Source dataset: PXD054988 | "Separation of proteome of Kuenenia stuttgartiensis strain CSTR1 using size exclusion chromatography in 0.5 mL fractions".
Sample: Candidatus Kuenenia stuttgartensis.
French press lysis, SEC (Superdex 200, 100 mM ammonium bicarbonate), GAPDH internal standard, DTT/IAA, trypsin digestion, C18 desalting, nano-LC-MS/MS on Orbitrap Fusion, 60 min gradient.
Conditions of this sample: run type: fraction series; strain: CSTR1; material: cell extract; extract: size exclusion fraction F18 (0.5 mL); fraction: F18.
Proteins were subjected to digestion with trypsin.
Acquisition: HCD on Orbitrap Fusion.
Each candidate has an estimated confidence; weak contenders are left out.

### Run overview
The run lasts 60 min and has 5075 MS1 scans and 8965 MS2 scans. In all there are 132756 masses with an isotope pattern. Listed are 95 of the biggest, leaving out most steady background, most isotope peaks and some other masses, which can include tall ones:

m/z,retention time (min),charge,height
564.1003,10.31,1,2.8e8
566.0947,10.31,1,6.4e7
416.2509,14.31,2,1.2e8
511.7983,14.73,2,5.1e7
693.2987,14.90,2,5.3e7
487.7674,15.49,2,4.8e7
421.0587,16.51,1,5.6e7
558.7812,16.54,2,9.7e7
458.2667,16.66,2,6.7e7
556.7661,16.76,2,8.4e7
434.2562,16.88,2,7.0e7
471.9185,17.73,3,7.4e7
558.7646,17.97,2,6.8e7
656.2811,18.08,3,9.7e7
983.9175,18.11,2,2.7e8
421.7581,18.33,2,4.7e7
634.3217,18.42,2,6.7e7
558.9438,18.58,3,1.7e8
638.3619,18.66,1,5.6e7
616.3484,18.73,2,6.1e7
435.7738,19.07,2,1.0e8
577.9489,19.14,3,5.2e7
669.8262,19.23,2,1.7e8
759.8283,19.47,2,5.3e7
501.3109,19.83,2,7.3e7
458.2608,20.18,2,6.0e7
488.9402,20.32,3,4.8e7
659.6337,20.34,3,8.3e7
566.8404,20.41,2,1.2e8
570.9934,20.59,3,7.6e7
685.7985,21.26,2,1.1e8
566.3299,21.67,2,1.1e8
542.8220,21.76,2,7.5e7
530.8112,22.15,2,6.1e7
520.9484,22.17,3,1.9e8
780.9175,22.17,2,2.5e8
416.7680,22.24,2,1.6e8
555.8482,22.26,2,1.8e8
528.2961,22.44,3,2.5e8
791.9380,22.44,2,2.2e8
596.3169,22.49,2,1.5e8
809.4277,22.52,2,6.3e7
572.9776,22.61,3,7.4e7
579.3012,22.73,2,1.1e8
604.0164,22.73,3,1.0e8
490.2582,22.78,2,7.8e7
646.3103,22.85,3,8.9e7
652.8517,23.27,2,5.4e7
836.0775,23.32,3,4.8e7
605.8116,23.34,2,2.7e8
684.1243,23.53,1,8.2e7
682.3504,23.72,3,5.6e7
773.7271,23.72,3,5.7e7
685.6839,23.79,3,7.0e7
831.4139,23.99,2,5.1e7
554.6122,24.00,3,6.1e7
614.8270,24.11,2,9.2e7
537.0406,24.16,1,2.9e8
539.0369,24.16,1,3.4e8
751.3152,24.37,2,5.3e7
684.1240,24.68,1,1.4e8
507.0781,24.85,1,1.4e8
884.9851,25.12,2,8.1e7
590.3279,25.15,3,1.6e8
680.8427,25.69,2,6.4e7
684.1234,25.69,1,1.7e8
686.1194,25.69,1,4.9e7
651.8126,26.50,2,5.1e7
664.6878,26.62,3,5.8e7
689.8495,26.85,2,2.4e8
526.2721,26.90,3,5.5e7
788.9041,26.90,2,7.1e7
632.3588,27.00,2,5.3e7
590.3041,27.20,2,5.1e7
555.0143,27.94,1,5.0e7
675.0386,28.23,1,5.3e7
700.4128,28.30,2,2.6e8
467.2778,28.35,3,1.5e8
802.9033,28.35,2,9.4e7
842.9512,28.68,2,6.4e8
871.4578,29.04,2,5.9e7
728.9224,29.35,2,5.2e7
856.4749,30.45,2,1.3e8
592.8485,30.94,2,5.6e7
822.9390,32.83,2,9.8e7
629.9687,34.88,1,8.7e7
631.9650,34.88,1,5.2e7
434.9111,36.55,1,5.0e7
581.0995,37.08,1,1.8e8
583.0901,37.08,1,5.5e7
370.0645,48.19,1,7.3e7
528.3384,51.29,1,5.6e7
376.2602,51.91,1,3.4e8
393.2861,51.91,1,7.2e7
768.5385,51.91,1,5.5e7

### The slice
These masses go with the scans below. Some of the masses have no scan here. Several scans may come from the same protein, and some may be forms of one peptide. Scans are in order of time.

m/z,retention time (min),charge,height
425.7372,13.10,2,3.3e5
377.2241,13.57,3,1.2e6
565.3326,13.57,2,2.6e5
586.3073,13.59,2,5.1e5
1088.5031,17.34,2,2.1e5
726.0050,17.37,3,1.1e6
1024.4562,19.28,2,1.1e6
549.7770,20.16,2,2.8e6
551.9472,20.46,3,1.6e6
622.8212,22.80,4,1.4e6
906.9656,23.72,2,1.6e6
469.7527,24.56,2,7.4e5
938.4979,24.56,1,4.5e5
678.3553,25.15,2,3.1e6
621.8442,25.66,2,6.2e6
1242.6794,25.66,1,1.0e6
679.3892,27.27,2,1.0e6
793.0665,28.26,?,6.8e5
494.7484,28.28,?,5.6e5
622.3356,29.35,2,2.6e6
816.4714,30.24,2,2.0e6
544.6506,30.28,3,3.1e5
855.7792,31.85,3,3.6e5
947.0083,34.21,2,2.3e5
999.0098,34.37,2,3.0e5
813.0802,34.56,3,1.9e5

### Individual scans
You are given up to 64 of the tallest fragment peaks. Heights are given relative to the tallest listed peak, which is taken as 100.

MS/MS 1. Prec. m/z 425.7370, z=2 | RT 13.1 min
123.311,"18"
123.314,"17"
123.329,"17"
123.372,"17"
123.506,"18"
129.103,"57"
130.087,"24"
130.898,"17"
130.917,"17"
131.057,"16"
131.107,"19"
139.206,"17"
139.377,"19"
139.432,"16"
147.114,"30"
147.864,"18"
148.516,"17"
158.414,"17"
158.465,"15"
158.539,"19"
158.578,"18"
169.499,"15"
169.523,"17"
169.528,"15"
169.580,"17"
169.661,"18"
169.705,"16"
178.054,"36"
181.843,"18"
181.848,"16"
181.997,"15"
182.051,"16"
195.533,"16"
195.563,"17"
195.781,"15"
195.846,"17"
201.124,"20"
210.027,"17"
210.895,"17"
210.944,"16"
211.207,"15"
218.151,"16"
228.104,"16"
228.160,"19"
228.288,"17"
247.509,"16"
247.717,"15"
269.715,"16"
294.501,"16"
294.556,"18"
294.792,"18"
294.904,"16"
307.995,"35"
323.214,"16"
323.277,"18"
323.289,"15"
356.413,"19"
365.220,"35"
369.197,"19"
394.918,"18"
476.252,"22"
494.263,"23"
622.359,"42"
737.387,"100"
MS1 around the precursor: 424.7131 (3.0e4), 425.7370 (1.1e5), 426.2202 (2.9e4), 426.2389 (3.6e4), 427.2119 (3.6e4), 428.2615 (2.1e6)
Peak annotations:
ion	m/z
y1	147.114
y2	218.151
y3	365.220
y4	494.263
y5	622.359
y6	737.387
y6²⁺	369.197
y1-H2O	129.103
y1-NH3	130.087
y4-H2O	476.252
a2	201.124
Rank 1: IDKEFAK (fairly high)
Protein: Aconitate hydratase A (acnA, Q1Q0V3, Kuenenia stuttgartiensis)

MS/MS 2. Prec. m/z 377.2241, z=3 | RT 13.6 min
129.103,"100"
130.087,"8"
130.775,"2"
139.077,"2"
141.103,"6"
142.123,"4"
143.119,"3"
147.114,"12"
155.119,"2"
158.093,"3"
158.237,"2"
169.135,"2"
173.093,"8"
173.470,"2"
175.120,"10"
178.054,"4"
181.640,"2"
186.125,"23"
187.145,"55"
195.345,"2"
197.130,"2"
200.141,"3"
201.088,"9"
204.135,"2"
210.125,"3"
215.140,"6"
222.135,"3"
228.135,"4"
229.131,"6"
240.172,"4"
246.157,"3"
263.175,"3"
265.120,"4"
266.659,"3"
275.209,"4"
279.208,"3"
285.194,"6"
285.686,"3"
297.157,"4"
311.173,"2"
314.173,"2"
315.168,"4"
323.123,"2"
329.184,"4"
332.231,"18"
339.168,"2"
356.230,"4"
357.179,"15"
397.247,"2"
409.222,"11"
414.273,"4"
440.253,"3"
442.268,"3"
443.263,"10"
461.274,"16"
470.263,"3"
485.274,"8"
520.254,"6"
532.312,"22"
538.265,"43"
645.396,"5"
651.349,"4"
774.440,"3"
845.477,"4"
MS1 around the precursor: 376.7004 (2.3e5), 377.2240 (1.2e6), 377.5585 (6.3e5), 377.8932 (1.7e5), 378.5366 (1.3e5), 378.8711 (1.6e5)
Peak annotations:
ion	m/z
y1	147.114
y4	461.274
y5	532.312
y5²⁺	266.659
b3	357.179
b4	470.263
y1-H2O	129.103
y1-NH3	130.087
y3-H2O	315.168
y4-H2O	443.263
y4-H2O²⁺	222.135
b3-H2O	339.168
a2	215.140
a3	329.184
a4	442.268
int. NLK	356.230
int. ENLK	485.274
Rank 1: IENLKAKADK (fairly high)
Protein: Coiled coil domain-containing protein (KsCSTR_30960, Q1Q540, Kuenenia stuttgartiensis)

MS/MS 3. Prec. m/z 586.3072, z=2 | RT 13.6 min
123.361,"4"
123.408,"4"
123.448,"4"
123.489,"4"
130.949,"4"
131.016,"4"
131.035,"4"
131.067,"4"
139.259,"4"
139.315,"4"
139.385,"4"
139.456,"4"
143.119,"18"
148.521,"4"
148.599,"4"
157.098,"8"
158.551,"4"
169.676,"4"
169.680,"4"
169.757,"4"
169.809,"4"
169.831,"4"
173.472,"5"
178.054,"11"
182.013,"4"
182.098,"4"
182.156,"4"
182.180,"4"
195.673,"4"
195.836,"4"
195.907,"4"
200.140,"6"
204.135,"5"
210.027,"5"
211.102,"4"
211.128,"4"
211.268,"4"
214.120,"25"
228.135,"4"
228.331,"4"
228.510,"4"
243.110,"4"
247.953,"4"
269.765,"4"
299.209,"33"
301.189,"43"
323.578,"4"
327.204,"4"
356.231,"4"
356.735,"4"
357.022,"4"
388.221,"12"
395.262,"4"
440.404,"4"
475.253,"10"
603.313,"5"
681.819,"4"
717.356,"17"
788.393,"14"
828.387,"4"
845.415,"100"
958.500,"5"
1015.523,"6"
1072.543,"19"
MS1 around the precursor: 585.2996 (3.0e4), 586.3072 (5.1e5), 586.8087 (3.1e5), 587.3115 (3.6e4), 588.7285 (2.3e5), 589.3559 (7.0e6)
Peak annotations:
ion	m/z
y2	204.135
y3	301.189
y4	388.221
y5	475.253
y6	603.313
y7	717.356
y8	788.393
y9	845.415
y10	958.500
y11	1015.523
y12	1072.543
b2	157.098
b3	214.120
b4	327.204
y9-NH3	828.387
a4	299.209
int. GGI	228.135
int. NQ	243.110
Rank 1: VGGIGANQSSPGK (high)
Protein: GDP-L-fucose synthase (wcaG, Q1PYG4, Kuenenia stuttgartiensis)

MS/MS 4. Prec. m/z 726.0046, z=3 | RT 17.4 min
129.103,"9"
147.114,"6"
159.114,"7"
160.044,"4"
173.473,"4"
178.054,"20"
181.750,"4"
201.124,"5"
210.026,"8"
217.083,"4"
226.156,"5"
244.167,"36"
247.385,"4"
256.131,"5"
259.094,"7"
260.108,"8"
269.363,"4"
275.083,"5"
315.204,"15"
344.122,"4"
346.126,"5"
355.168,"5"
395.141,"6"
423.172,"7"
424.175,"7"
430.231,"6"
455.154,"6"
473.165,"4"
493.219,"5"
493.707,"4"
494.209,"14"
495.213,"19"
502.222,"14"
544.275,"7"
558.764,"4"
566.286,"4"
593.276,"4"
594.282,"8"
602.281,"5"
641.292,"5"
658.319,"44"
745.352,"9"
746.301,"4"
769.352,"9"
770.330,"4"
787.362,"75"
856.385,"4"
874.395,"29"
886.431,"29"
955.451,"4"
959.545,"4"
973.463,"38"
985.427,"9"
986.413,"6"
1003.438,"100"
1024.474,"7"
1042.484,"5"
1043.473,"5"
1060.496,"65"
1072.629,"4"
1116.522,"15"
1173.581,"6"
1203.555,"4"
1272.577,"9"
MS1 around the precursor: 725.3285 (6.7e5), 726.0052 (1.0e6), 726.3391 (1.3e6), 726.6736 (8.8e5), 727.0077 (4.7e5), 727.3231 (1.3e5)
Peak annotations:
ion	m/z
y1	147.114
y2	244.167
y3	315.204
y4	430.231
y5	544.275
y7	787.362
y8	886.431
y9	973.463
y10	1060.496
y11	1173.581
b6	658.319
b7	745.352
b8	874.395
b9	1003.438
b9²⁺	502.222
b10	1116.522
b10²⁺	558.764
b11	1203.555
b11²⁺	602.281
y1-H2O	129.103
y2-H2O	226.156
y7-H2O	769.352
y7-NH3	770.330
y9-H2O	955.451
y10-H2O	1042.484
y10-NH3	1043.473
b6-NH3	641.292
b8-H2O	856.385
b9-H2O	985.427
b9-NH3	986.413
b9-H2O²⁺	493.219
b9-NH3²⁺	493.707
b11-H2O²⁺	593.276
b12-H2O	1272.577
int. IS	201.124
int. SE	217.083
int. EE	259.094
int. NND	344.122
int. SEE	346.126
int. ENND	473.165
Rank 1: KEANNTSEEISSVENNDAPK (high)
Protein: Putative VacJ lipoprotein (vacJ, Q1Q2A2, Kuenenia stuttgartiensis)

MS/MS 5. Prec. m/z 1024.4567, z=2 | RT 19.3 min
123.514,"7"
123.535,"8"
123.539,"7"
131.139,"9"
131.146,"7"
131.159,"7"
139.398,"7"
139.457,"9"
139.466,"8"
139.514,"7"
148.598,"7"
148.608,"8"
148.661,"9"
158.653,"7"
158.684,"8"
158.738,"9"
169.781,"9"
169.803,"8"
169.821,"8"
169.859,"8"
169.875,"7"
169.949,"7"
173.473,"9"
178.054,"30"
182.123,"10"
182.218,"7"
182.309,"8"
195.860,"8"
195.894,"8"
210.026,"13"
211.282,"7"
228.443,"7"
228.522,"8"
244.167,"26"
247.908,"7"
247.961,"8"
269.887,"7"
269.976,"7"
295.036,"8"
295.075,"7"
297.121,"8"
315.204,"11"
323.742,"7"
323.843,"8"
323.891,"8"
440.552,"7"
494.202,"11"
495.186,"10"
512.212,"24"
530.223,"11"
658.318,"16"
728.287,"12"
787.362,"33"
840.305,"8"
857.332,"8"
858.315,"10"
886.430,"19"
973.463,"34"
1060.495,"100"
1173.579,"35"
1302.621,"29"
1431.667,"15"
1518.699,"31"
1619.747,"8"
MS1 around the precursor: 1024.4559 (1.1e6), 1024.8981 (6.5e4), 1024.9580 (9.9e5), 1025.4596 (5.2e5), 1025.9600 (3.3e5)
Against scan 4, the neutral mass is about 128.09 Da lighter. Shared peaks include scan 4's y2, y3, y7, y8, y9, y10 and y11. Shifted by that mass: scan 4's b6 to 530.223 (b5 here).
Peak annotations:
ion	m/z
y2	244.167
y3	315.204
y6	658.318
y7	787.362
y8	886.430
y9	973.463
y10	1060.495
y11	1173.579
y12	1302.621
y13	1431.667
y14	1518.699
y15	1619.747
b5	530.223
b3-H2O	297.121
b5-H2O	512.212
b7-H2O	728.287
b8-H2O	857.332
b8-NH3	858.315
Rank 1: EANNTSEEISSVENNDAPK (high)
Protein: Putative VacJ lipoprotein (vacJ, Q1Q2A2, Kuenenia stuttgartiensis)

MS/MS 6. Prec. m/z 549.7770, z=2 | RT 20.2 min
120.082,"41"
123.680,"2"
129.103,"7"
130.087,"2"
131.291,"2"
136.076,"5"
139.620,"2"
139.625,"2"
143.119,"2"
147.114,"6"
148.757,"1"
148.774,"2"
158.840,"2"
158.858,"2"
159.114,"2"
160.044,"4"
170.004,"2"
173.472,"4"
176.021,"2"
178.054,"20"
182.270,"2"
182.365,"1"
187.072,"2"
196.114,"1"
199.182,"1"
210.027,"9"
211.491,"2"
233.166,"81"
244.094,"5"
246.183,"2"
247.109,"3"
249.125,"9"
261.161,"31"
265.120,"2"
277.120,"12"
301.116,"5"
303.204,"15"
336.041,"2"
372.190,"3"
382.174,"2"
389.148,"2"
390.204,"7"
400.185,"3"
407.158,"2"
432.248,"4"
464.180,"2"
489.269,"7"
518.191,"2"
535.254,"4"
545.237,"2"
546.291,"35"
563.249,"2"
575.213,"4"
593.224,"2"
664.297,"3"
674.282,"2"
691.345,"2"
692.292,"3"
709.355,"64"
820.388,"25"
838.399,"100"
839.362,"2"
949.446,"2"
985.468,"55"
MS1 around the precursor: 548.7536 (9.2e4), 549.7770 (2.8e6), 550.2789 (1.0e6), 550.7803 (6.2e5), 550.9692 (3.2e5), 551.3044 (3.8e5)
Peak annotations:
ion	m/z
y1	147.114
y2	246.183
y3	303.204
y4	432.248
y5	489.269
y6	546.291
y7	709.355
y8	838.399
y9	985.468
b2	261.161
b3	390.204
y1-H2O	129.103
y1-NH3	130.087
y7-H2O	691.345
y8-H2O	820.388
b3-H2O	372.190
b4-H2O	535.254
a2	233.166
int. GE	187.072
int. GGE	244.094
int. FE-CO	249.125
int. FE	277.120
int. GGEG	301.116
int. EYGG	407.158
immonium F	120.082
immonium Y	136.076
Rank 1: IFEYGGEGVK (high)
Protein: Aconitate hydratase A (acnA, Q1Q0V3, Kuenenia stuttgartiensis)

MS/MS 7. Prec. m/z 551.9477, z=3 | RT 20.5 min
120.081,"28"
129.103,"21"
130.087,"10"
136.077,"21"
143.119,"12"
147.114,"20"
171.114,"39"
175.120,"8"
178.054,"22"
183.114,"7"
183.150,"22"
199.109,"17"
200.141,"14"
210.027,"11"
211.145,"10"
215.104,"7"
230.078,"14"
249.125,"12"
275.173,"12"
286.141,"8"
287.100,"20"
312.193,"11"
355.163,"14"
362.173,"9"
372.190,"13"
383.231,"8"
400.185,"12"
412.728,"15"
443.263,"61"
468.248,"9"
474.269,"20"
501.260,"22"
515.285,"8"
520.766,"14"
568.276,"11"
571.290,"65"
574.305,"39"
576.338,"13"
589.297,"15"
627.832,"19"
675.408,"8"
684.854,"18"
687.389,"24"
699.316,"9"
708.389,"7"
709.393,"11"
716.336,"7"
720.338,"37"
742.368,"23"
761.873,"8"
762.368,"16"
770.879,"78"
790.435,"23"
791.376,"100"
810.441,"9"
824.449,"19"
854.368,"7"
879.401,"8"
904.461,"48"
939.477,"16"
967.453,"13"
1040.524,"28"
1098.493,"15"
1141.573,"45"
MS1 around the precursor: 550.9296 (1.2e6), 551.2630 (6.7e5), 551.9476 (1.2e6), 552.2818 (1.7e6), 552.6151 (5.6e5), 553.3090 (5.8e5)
Peak annotations:
ion	m/z
y1	147.114
y3	275.173
y5	443.263
y6	574.305
y7	687.389
y8	824.449
y8²⁺	412.728
y9	939.477
y10	1040.524
y10²⁺	520.766
y11	1141.573
y11²⁺	571.290
y12²⁺	627.832
y13²⁺	684.854
y14²⁺	742.368
y15²⁺	770.879
b2	171.114
b3	286.141
b4	400.185
b9	967.453
y1-H2O	129.103
y1-NH3	130.087
y2-H2O	200.141
y15-H2O²⁺	761.873
y15-NH3²⁺	762.368
a2	143.119
a4	372.190
int. DN	230.078
int. GDN	287.100
Rank 1: LGDNITTDHIMPAGAK (high)
Protein: Aconitate hydratase A (acnA, Q1Q0V3, Kuenenia stuttgartiensis)

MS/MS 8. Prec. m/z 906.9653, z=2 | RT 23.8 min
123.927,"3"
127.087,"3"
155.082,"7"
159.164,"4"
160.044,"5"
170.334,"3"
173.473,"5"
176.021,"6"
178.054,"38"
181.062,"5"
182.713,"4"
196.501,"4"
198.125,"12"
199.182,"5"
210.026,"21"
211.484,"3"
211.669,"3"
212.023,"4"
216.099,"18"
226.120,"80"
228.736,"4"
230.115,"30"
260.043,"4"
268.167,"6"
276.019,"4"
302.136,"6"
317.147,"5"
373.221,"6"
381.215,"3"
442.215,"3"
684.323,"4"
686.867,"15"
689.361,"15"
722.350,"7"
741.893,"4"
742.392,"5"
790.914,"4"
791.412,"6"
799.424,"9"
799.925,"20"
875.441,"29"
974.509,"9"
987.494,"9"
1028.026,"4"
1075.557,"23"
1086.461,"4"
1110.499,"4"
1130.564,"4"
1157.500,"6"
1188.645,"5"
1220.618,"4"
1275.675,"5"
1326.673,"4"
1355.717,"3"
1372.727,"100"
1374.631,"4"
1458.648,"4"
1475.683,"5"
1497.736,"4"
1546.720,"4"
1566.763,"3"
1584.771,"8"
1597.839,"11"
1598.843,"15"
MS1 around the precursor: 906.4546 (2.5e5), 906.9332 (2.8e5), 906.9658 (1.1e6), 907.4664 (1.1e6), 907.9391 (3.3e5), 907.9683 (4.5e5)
Peak annotations:
ion	m/z
y3	373.221
y7	689.361
y8	875.441
y9	974.509
y10	1075.557
y11	1188.645
y12	1275.675
y13	1372.727
y13²⁺	686.867
y15	1597.839
y15²⁺	799.424
b2	216.099
y14-H2O²⁺	741.893
y15-NH3²⁺	790.914
int. GTGT	317.147
y14-H2O²⁺ 13C	742.392
y15-NH3²⁺ 13C	791.412
y15 13C	1598.843
Rank 1: SQPQPSITVWGTGTPTR (high)
Protein: GDP-L-fucose synthase (wcaG, Q1PYG4, Kuenenia stuttgartiensis)

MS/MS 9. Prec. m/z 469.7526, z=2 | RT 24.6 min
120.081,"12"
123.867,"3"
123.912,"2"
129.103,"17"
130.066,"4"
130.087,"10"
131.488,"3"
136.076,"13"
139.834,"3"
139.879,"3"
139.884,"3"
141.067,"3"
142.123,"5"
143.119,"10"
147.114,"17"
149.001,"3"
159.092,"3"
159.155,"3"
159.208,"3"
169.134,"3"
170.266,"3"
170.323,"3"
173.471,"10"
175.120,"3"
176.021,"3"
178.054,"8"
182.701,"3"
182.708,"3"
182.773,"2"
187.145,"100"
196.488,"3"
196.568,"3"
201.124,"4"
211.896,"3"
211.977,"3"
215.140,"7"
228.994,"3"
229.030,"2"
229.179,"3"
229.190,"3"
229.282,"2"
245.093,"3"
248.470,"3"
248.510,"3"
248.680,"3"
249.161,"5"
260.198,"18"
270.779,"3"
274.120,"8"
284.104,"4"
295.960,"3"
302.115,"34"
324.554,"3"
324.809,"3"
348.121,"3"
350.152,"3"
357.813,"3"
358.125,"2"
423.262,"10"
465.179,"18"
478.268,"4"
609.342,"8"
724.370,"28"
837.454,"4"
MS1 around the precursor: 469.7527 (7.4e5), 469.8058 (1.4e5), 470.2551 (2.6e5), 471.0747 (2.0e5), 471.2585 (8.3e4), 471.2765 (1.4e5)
Peak annotations:
ion	m/z
y1	147.114
y2	260.198
y3	423.262
y4	609.342
y5	724.370
y6	837.454
b2	215.140
y1-H2O	129.103
y1-NH3	130.087
a2	187.145
int. DW-CO	274.120
int. DW	302.115
int. WY	350.152
int. DWY	465.179
immonium Y	136.076
immonium W	159.092
Rank 1: TIDWYIK (high)
Protein: GDP-L-fucose synthase (wcaG, Q1PYG4, Kuenenia stuttgartiensis)

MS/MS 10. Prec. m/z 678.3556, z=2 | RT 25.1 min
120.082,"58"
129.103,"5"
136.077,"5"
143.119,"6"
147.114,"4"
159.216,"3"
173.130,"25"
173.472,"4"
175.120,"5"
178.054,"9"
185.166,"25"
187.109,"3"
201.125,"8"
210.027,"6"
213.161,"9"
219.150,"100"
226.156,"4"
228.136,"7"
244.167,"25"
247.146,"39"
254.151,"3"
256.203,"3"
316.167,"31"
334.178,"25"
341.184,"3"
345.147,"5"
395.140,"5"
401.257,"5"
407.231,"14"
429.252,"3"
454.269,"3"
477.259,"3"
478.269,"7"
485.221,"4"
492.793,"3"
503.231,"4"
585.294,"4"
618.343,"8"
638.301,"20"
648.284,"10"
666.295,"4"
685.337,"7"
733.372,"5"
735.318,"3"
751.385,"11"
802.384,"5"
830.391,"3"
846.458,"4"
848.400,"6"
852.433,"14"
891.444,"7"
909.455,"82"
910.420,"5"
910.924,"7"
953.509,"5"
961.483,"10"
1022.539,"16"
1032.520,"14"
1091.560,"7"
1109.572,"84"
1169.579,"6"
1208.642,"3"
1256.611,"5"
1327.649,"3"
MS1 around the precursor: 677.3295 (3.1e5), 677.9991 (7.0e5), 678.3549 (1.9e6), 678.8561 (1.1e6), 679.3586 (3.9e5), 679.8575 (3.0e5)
Peak annotations:
ion	m/z
y1	147.114
y2	244.167
y3	407.231
y4	478.269
y5	638.301
y6	751.385
y7	852.433
y8	909.455
y9	1022.539
y10	1109.572
y11	1208.642
b2	247.146
b3	334.178
y1-H2O	129.103
y2-H2O	226.156
y8-H2O	891.444
y10-H2O	1091.560
b3-H2O	316.167
b4-H2O	429.252
a2	219.150
int. SI-CO	173.130
int. VS	187.109
int. SI	201.125
int. C(+57.02)AY	395.140
immonium F	120.082
immonium Y	136.077
Rank 1: FVSIGTIC(+57.02)AYPK (high)
Protein: GDP-L-fucose synthase (wcaG, Q1PYG4, Kuenenia stuttgartiensis)

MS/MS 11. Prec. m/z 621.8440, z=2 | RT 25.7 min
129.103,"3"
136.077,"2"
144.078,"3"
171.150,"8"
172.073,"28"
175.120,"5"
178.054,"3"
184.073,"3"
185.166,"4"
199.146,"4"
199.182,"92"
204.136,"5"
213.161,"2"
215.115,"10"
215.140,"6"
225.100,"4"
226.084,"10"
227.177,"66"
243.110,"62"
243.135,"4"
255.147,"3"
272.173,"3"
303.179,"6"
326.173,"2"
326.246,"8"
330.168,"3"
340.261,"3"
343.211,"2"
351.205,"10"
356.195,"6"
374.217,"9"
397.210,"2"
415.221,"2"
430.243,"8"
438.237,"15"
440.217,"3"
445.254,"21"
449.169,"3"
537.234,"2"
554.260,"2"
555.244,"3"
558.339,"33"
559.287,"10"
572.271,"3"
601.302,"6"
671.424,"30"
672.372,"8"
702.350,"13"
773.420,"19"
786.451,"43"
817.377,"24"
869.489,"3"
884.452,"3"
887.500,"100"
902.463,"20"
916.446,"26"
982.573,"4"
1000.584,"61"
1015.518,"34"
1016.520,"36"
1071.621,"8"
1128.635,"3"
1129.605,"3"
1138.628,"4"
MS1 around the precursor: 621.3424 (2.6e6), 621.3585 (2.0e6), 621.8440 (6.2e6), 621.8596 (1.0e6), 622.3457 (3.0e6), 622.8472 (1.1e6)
Peak annotations:
ion	m/z
y1	175.120
y3	303.179
y4	374.217
y5	445.254
y6	558.339
y7	671.424
y8	786.451
y9	887.500
y10	1000.584
y11	1071.621
y12	1128.635
b2	172.073
b3	243.110
b4	356.195
b6	572.271
y10-H2O	982.573
b3-H2O	225.100
b3-NH3	226.084
b5-NH3	440.217
b6-H2O	554.260
b6-NH3	555.244
a2	144.078
a3	215.115
int. LT	215.140
int. LTD	330.168
Rank 1: NGALTDIIAAGAR (high)
Protein: Aconitate hydratase A (acnA, Q1Q0V3, Kuenenia stuttgartiensis)
Apparently also in the isolation window: IIVVDTYSFGK/2 at m/z 621.34, with y2 204.136, b2 227.177, b3 326.246, y3 351.205, y4 438.237, y5 601.302, y6 702.350, y7 817.377, y8 916.446, y9 1015.518

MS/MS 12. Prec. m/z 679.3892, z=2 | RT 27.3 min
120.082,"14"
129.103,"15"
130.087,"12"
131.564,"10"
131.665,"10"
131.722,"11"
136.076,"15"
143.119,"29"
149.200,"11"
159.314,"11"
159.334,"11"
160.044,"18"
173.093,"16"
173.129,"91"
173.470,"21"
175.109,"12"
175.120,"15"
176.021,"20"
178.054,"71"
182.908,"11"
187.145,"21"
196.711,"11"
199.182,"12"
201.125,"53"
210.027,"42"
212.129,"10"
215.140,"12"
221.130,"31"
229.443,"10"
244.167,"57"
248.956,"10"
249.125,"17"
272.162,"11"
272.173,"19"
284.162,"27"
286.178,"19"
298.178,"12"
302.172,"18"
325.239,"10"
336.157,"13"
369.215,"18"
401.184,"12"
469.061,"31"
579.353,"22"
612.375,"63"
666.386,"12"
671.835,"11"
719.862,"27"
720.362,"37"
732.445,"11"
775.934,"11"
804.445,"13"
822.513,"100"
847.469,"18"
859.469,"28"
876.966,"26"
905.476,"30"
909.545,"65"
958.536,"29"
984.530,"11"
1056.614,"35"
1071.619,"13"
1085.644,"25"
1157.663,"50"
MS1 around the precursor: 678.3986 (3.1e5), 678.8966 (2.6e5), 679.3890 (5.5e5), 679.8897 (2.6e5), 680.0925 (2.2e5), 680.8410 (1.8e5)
Peak annotations:
ion	m/z
y2	244.167
y6	612.375
y8	822.513
y9	909.545
y10	1056.614
y11	1157.663
b2	201.125
b3	302.172
y1-H2O	129.103
y1-NH3	130.087
y3-NH3	298.178
b3-H2O	284.162
a2	173.129
int. SLA	272.162
int. TFS	336.157
int. PSLA	369.215
int. PLPSLA	579.353
immonium F	120.082
Rank 1: TVTFSPLPSLAPK (high)
Protein: DUF11 domain-containing protein (KSMBR1_1738, A0A2C9CHK8, Kuenenia stuttgartiensis)
Apparently also in the isolation window: TAILVDTIINQR/2 at m/z 678.90, with b2 173.093, y1 175.120, b3 286.178, y7 859.469, y8 958.536, y9 1071.619

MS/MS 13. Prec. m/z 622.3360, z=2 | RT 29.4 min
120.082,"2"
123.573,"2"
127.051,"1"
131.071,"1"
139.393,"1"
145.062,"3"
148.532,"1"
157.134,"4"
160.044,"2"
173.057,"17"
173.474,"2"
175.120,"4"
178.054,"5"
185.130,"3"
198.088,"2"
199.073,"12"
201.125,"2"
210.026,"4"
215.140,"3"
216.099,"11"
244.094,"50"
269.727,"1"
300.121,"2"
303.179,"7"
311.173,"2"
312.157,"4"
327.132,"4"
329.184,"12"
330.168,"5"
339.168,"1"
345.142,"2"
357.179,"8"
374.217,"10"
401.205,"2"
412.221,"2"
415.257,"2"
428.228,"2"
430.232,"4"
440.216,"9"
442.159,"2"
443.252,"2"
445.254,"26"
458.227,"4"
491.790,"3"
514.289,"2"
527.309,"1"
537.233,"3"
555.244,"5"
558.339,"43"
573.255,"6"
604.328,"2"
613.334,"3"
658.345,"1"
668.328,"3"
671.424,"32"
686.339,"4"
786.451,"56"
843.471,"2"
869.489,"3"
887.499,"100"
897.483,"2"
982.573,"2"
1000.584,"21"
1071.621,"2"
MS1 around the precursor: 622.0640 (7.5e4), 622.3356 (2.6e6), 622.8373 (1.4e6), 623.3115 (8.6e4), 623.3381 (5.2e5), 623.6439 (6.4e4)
Relative to scan 11, the neutral mass is about 0.98 Da heavier. The peaks in common include that scan's y4, y5, y6, y7, y8, y9, y10 and y11. Moved by the same mass: that scan's b2 to 173.057, b3 to 244.094, b4 to 357.179, b6 to 573.255.
Peak annotations:
ion	m/z
y1	175.120
y3	303.179
y4	374.217
y5	445.254
y6	558.339
y7	671.424
y8	786.451
y9	887.499
y10	1000.584
y11	1071.621
b2	173.057
b3	244.094
b4	357.179
b5	458.227
b6	573.255
b7	686.339
y5-NH3	428.228
y9-H2O	869.489
y10-H2O	982.573
y10-H2O²⁺	491.790
y11-H2O²⁺	527.309
b4-H2O	339.168
b5-H2O	440.216
b6-H2O	555.244
b7-H2O	668.328
a2	145.062
a3	216.099
a4	329.184
a5	430.232
a7	658.345
precursor-H2O²⁺	613.334
int. AL-CO	157.134
int. AL	185.130
int. LT	215.140
int. LTD-H2O	312.157
int. LTD	330.168
int. ALTD	401.205
int. LTDI	443.252
Rank 1: N(+0.98)GALTDIIAAGAR (high)
Protein: Aconitate hydratase A (acnA, Q1Q0V3, Kuenenia stuttgartiensis)

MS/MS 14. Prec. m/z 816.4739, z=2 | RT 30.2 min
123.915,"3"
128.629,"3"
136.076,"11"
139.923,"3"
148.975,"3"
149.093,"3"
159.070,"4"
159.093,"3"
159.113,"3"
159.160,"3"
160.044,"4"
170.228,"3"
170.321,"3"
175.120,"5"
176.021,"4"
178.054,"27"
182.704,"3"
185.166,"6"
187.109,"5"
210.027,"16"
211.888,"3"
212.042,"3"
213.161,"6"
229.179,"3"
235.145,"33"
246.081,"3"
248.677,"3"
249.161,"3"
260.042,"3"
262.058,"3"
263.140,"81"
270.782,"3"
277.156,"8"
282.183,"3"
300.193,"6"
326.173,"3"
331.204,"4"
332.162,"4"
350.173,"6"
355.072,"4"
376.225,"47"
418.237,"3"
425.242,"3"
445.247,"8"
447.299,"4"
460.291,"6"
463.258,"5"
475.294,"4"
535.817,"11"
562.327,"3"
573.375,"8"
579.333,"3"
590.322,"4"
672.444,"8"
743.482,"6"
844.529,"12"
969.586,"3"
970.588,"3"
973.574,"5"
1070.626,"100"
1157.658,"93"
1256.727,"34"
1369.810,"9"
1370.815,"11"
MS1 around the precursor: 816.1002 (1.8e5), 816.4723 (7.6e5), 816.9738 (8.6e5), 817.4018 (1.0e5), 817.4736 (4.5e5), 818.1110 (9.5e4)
Peak annotations:
ion	m/z
y1	175.120
y4	460.291
y5	573.375
y6	672.444
y7	743.482
y8	844.529
y9	973.574
y10	1070.626
y10²⁺	535.817
y11	1157.658
y11²⁺	579.333
y12	1256.727
y13	1369.810
b2	263.140
b3	376.225
b4	475.294
b5	562.327
a2	235.145
a4	447.299
int. VS-CO	159.113
int. LV-CO	185.166
int. VS	187.109
int. LV	213.161
int. YL-CO	249.161
int. YL	277.156
int. LVS-H2O	282.183
int. LVS	300.193
int. YLVS	463.258
immonium Y	136.076
y13 13C	1370.815
Rank 1: VYLVSPETAVITAIR (high)
Protein: Aconitate hydratase A (acnA, Q1Q0V3, Kuenenia stuttgartiensis)

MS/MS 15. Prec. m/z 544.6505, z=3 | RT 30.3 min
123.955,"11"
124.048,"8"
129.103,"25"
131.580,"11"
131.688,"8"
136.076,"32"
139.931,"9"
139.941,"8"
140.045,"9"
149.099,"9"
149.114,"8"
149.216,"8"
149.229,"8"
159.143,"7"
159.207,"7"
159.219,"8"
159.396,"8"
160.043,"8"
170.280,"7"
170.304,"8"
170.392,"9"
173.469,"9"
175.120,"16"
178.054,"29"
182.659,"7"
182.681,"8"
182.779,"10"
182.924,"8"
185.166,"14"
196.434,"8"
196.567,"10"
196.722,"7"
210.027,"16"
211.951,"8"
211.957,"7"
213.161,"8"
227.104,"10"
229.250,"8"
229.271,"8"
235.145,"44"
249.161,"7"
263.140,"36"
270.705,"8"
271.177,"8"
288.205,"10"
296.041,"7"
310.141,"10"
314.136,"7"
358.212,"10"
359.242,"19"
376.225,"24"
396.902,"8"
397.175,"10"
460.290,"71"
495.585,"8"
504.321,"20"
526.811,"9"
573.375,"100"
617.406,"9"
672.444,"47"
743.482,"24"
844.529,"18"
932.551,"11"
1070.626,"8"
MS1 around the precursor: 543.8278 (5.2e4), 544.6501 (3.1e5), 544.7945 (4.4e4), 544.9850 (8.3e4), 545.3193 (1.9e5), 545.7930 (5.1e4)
The same neutral mass as scan 14, at another charge and at about the same time. Recurring here: that scan's b3, y1, y4, y5, y6, y7, y8 and y10.
Peak annotations:
ion	m/z
y1	175.120
y2	288.205
y3	359.242
y4	460.290
y5	573.375
y6	672.444
y7	743.482
y8	844.529
y10	1070.626
b2	263.140
b3	376.225
y2-NH3	271.177
y10-H2O²⁺	526.811
b3-H2O	358.212
a2	235.145
int. LV-CO	185.166
int. LV	213.161
int. PE	227.104
int. SPE	314.136
immonium Y	136.076
Rank 1: VYLVSPETAVITAIR (high)
Protein: Aconitate hydratase A (acnA, Q1Q0V3, Kuenenia stuttgartiensis)

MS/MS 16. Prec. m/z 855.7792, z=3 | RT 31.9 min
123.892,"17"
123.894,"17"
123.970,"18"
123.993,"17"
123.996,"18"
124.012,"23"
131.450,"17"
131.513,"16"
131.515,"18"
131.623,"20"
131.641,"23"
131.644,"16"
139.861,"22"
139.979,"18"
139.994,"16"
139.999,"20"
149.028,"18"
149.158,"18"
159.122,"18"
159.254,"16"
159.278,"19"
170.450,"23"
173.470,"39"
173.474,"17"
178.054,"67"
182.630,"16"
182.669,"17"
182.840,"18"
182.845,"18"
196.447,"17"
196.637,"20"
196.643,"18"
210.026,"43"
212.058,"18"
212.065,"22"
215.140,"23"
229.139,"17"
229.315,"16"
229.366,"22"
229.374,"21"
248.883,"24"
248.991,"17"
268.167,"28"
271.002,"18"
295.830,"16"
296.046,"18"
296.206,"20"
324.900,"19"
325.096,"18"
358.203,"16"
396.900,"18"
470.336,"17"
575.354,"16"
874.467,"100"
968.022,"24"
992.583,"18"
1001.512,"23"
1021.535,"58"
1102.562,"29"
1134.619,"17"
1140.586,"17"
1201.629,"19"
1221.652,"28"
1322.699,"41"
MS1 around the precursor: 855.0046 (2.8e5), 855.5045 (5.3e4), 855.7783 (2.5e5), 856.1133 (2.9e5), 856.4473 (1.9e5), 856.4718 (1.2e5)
Peak annotations:
ion	m/z
y5	575.354
y8	874.467
y9	1021.535
y10	1134.619
y11	1221.652
y12	1322.699
y22²⁺	1140.586
b3-H2O	268.167
Rank 1: ATITNMGAELGALTSIFPSDAQTKK (fairly high)
Protein: Aconitate hydratase A (acnA, Q1Q0V3, Kuenenia stuttgartiensis)

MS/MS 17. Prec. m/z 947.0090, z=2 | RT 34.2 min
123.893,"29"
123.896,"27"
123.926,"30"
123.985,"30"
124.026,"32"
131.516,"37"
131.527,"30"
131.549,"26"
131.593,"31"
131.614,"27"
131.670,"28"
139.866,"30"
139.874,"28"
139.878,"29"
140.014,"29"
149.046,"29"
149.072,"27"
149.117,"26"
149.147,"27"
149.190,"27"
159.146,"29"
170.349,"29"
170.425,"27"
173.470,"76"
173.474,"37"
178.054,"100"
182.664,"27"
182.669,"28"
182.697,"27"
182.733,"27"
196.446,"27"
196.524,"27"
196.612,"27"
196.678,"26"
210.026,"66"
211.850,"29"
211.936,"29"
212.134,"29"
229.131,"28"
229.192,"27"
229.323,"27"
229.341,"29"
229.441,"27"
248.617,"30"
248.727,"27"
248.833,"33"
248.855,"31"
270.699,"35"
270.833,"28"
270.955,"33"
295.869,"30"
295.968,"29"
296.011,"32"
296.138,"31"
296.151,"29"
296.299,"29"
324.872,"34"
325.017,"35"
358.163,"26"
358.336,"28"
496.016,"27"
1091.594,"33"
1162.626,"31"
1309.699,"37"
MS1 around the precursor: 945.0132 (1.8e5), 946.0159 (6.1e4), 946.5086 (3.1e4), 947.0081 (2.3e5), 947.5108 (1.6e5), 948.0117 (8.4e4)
Peak annotations:
ion	m/z
y10	1091.594
y11	1162.626
y12	1309.699
b3	358.163
Rank 1: EIDILFAGGLLNYQAQK (fairly high)
Protein: Aconitate hydratase A (acnA, Q1Q0V3, Kuenenia stuttgartiensis)

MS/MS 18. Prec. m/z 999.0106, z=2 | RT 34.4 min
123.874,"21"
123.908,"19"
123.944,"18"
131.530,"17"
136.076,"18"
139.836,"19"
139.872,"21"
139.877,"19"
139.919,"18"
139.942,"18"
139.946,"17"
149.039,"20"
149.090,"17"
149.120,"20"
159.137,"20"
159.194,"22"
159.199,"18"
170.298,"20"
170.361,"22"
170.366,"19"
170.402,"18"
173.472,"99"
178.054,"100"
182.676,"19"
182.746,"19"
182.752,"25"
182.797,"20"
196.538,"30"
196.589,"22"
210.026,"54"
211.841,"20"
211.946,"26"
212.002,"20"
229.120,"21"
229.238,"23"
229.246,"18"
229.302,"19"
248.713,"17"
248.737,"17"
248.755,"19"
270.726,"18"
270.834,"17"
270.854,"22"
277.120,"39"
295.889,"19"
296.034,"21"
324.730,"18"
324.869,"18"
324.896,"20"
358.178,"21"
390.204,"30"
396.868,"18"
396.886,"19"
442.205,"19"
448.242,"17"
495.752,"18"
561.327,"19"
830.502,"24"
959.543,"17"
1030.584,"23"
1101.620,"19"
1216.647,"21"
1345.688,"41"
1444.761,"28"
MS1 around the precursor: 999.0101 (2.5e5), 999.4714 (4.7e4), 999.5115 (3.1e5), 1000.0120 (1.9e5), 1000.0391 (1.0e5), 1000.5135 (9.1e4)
Peak annotations:
ion	m/z
y4	448.242
y5	561.327
y8	830.502
y9	959.543
y10	1030.584
y11	1101.620
y12	1216.647
y13	1345.688
y14	1444.761
b2	277.120
b3	390.204
immonium Y	136.076
Rank 1: EFLYVEDAAEGIVLATEK (high)
Protein: GDP-L-fucose synthase (wcaG, Q1PYG4, Kuenenia stuttgartiensis)

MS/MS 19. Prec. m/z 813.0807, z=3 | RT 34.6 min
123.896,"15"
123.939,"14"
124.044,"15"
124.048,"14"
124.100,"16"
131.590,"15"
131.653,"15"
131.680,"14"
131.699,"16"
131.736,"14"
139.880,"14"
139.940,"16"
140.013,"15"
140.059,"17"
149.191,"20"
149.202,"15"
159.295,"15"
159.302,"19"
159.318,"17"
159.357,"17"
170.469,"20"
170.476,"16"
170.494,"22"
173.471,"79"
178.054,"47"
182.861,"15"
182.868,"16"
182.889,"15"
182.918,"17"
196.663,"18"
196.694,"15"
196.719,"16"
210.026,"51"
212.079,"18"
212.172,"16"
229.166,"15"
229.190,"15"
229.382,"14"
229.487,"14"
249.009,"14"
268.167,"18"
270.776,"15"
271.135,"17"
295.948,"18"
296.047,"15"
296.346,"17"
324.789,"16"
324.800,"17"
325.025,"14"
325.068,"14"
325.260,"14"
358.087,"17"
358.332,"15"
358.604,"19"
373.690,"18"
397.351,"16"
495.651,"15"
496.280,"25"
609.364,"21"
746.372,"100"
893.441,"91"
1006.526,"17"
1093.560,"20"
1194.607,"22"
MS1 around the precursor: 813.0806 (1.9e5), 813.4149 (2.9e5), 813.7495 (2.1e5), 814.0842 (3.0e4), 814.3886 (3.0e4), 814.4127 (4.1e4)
Compared with scan 16, the neutral mass is about 128.10 Da lighter. Moved by the same mass: that scan's y8 to 746.372 (y7 here), y9 to 893.441 (y8 here), y10 to 1006.526 (y9 here), y11 to 1093.560 (y10 here), y12 to 1194.607 (y11 here).
Peak annotations:
ion	m/z
y7	746.372
y7²⁺	373.690
y8	893.441
y9	1006.526
y10	1093.560
y11	1194.607
b3-H2O	268.167
Rank 1: ATITNMGAELGALTSIFPSDAQTK (low)
Protein: Aconitate hydratase A (acnA, Q1Q0V3, Kuenenia stuttgartiensis), if the peptide is right

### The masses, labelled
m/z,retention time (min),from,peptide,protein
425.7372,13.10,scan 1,IDKEFAK,acnA
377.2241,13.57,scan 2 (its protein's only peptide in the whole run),IENLKAKADK,Coiled coil domain-containing protein (Q1Q540) (rests on one peptide)
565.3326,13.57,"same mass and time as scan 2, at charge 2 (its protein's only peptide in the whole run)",IENLKAKADK,Coiled coil domain-containing protein (Q1Q540) (rests on one peptide)
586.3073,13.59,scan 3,VGGIGANQSSPGK,wcaG
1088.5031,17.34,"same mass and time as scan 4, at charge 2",KEANNTSEEISSVENNDAPK,vacJ
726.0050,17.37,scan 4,KEANNTSEEISSVENNDAPK,vacJ
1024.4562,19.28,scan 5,EANNTSEEISSVENNDAPK,vacJ
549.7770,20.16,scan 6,IFEYGGEGVK,acnA
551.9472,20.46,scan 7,LGDNITTDHIMPAGAK,acnA
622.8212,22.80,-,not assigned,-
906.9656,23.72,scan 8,SQPQPSITVWGTGTPTR,wcaG
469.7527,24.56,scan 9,TIDWYIK,wcaG
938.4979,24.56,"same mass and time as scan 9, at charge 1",TIDWYIK,wcaG
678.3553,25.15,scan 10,FVSIGTIC(+57.02)AYPK,wcaG
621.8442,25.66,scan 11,NGALTDIIAAGAR,acnA
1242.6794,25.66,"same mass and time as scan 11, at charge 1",NGALTDIIAAGAR,acnA
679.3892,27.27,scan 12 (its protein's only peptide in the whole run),TVTFSPLPSLAPK,DUF11 domain-containing protein (A0A2C9CHK8) (rests on one peptide)
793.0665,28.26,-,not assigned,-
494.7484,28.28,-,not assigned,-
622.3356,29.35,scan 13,N(+0.98)GALTDIIAAGAR,acnA
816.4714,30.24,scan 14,VYLVSPETAVITAIR,acnA
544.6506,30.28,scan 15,VYLVSPETAVITAIR,acnA
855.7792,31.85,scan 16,ATITNMGAELGALTSIFPSDAQTKK,acnA
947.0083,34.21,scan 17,EIDILFAGGLLNYQAQK,acnA
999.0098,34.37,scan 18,EFLYVEDAAEGIVLATEK,wcaG
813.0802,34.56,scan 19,ATITNMGAELGALTSIFPSDAQTK (uncertain),"acnA, if the peptide is right"

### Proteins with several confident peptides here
- Scans 1, 6, 7, 11, 13, 14, 15, 16 and 17: 7 peptides of Aconitate hydratase A (acnA, Q1Q0V3, Kuenenia stuttgartiensis). These scans cover residues 191-200, 208-232, 339-351, 392-406, 473-488, 507-513 and 624-640 of its 641 residues. Scan 19 may belong here too.
- Scans 3, 8, 9, 10 and 18: 5 peptides of GDP-L-fucose synthase (wcaG, Q1PYG4, Kuenenia stuttgartiensis). These scans cover residues 69-81, 105-116, 211-245 and 318-324 of its 331 residues.
- Scans 4 and 5: 2 peptides of Putative VacJ lipoprotein (vacJ, Q1Q2A2, Kuenenia stuttgartiensis). These scans cover residues 73-92 of its 338 residues.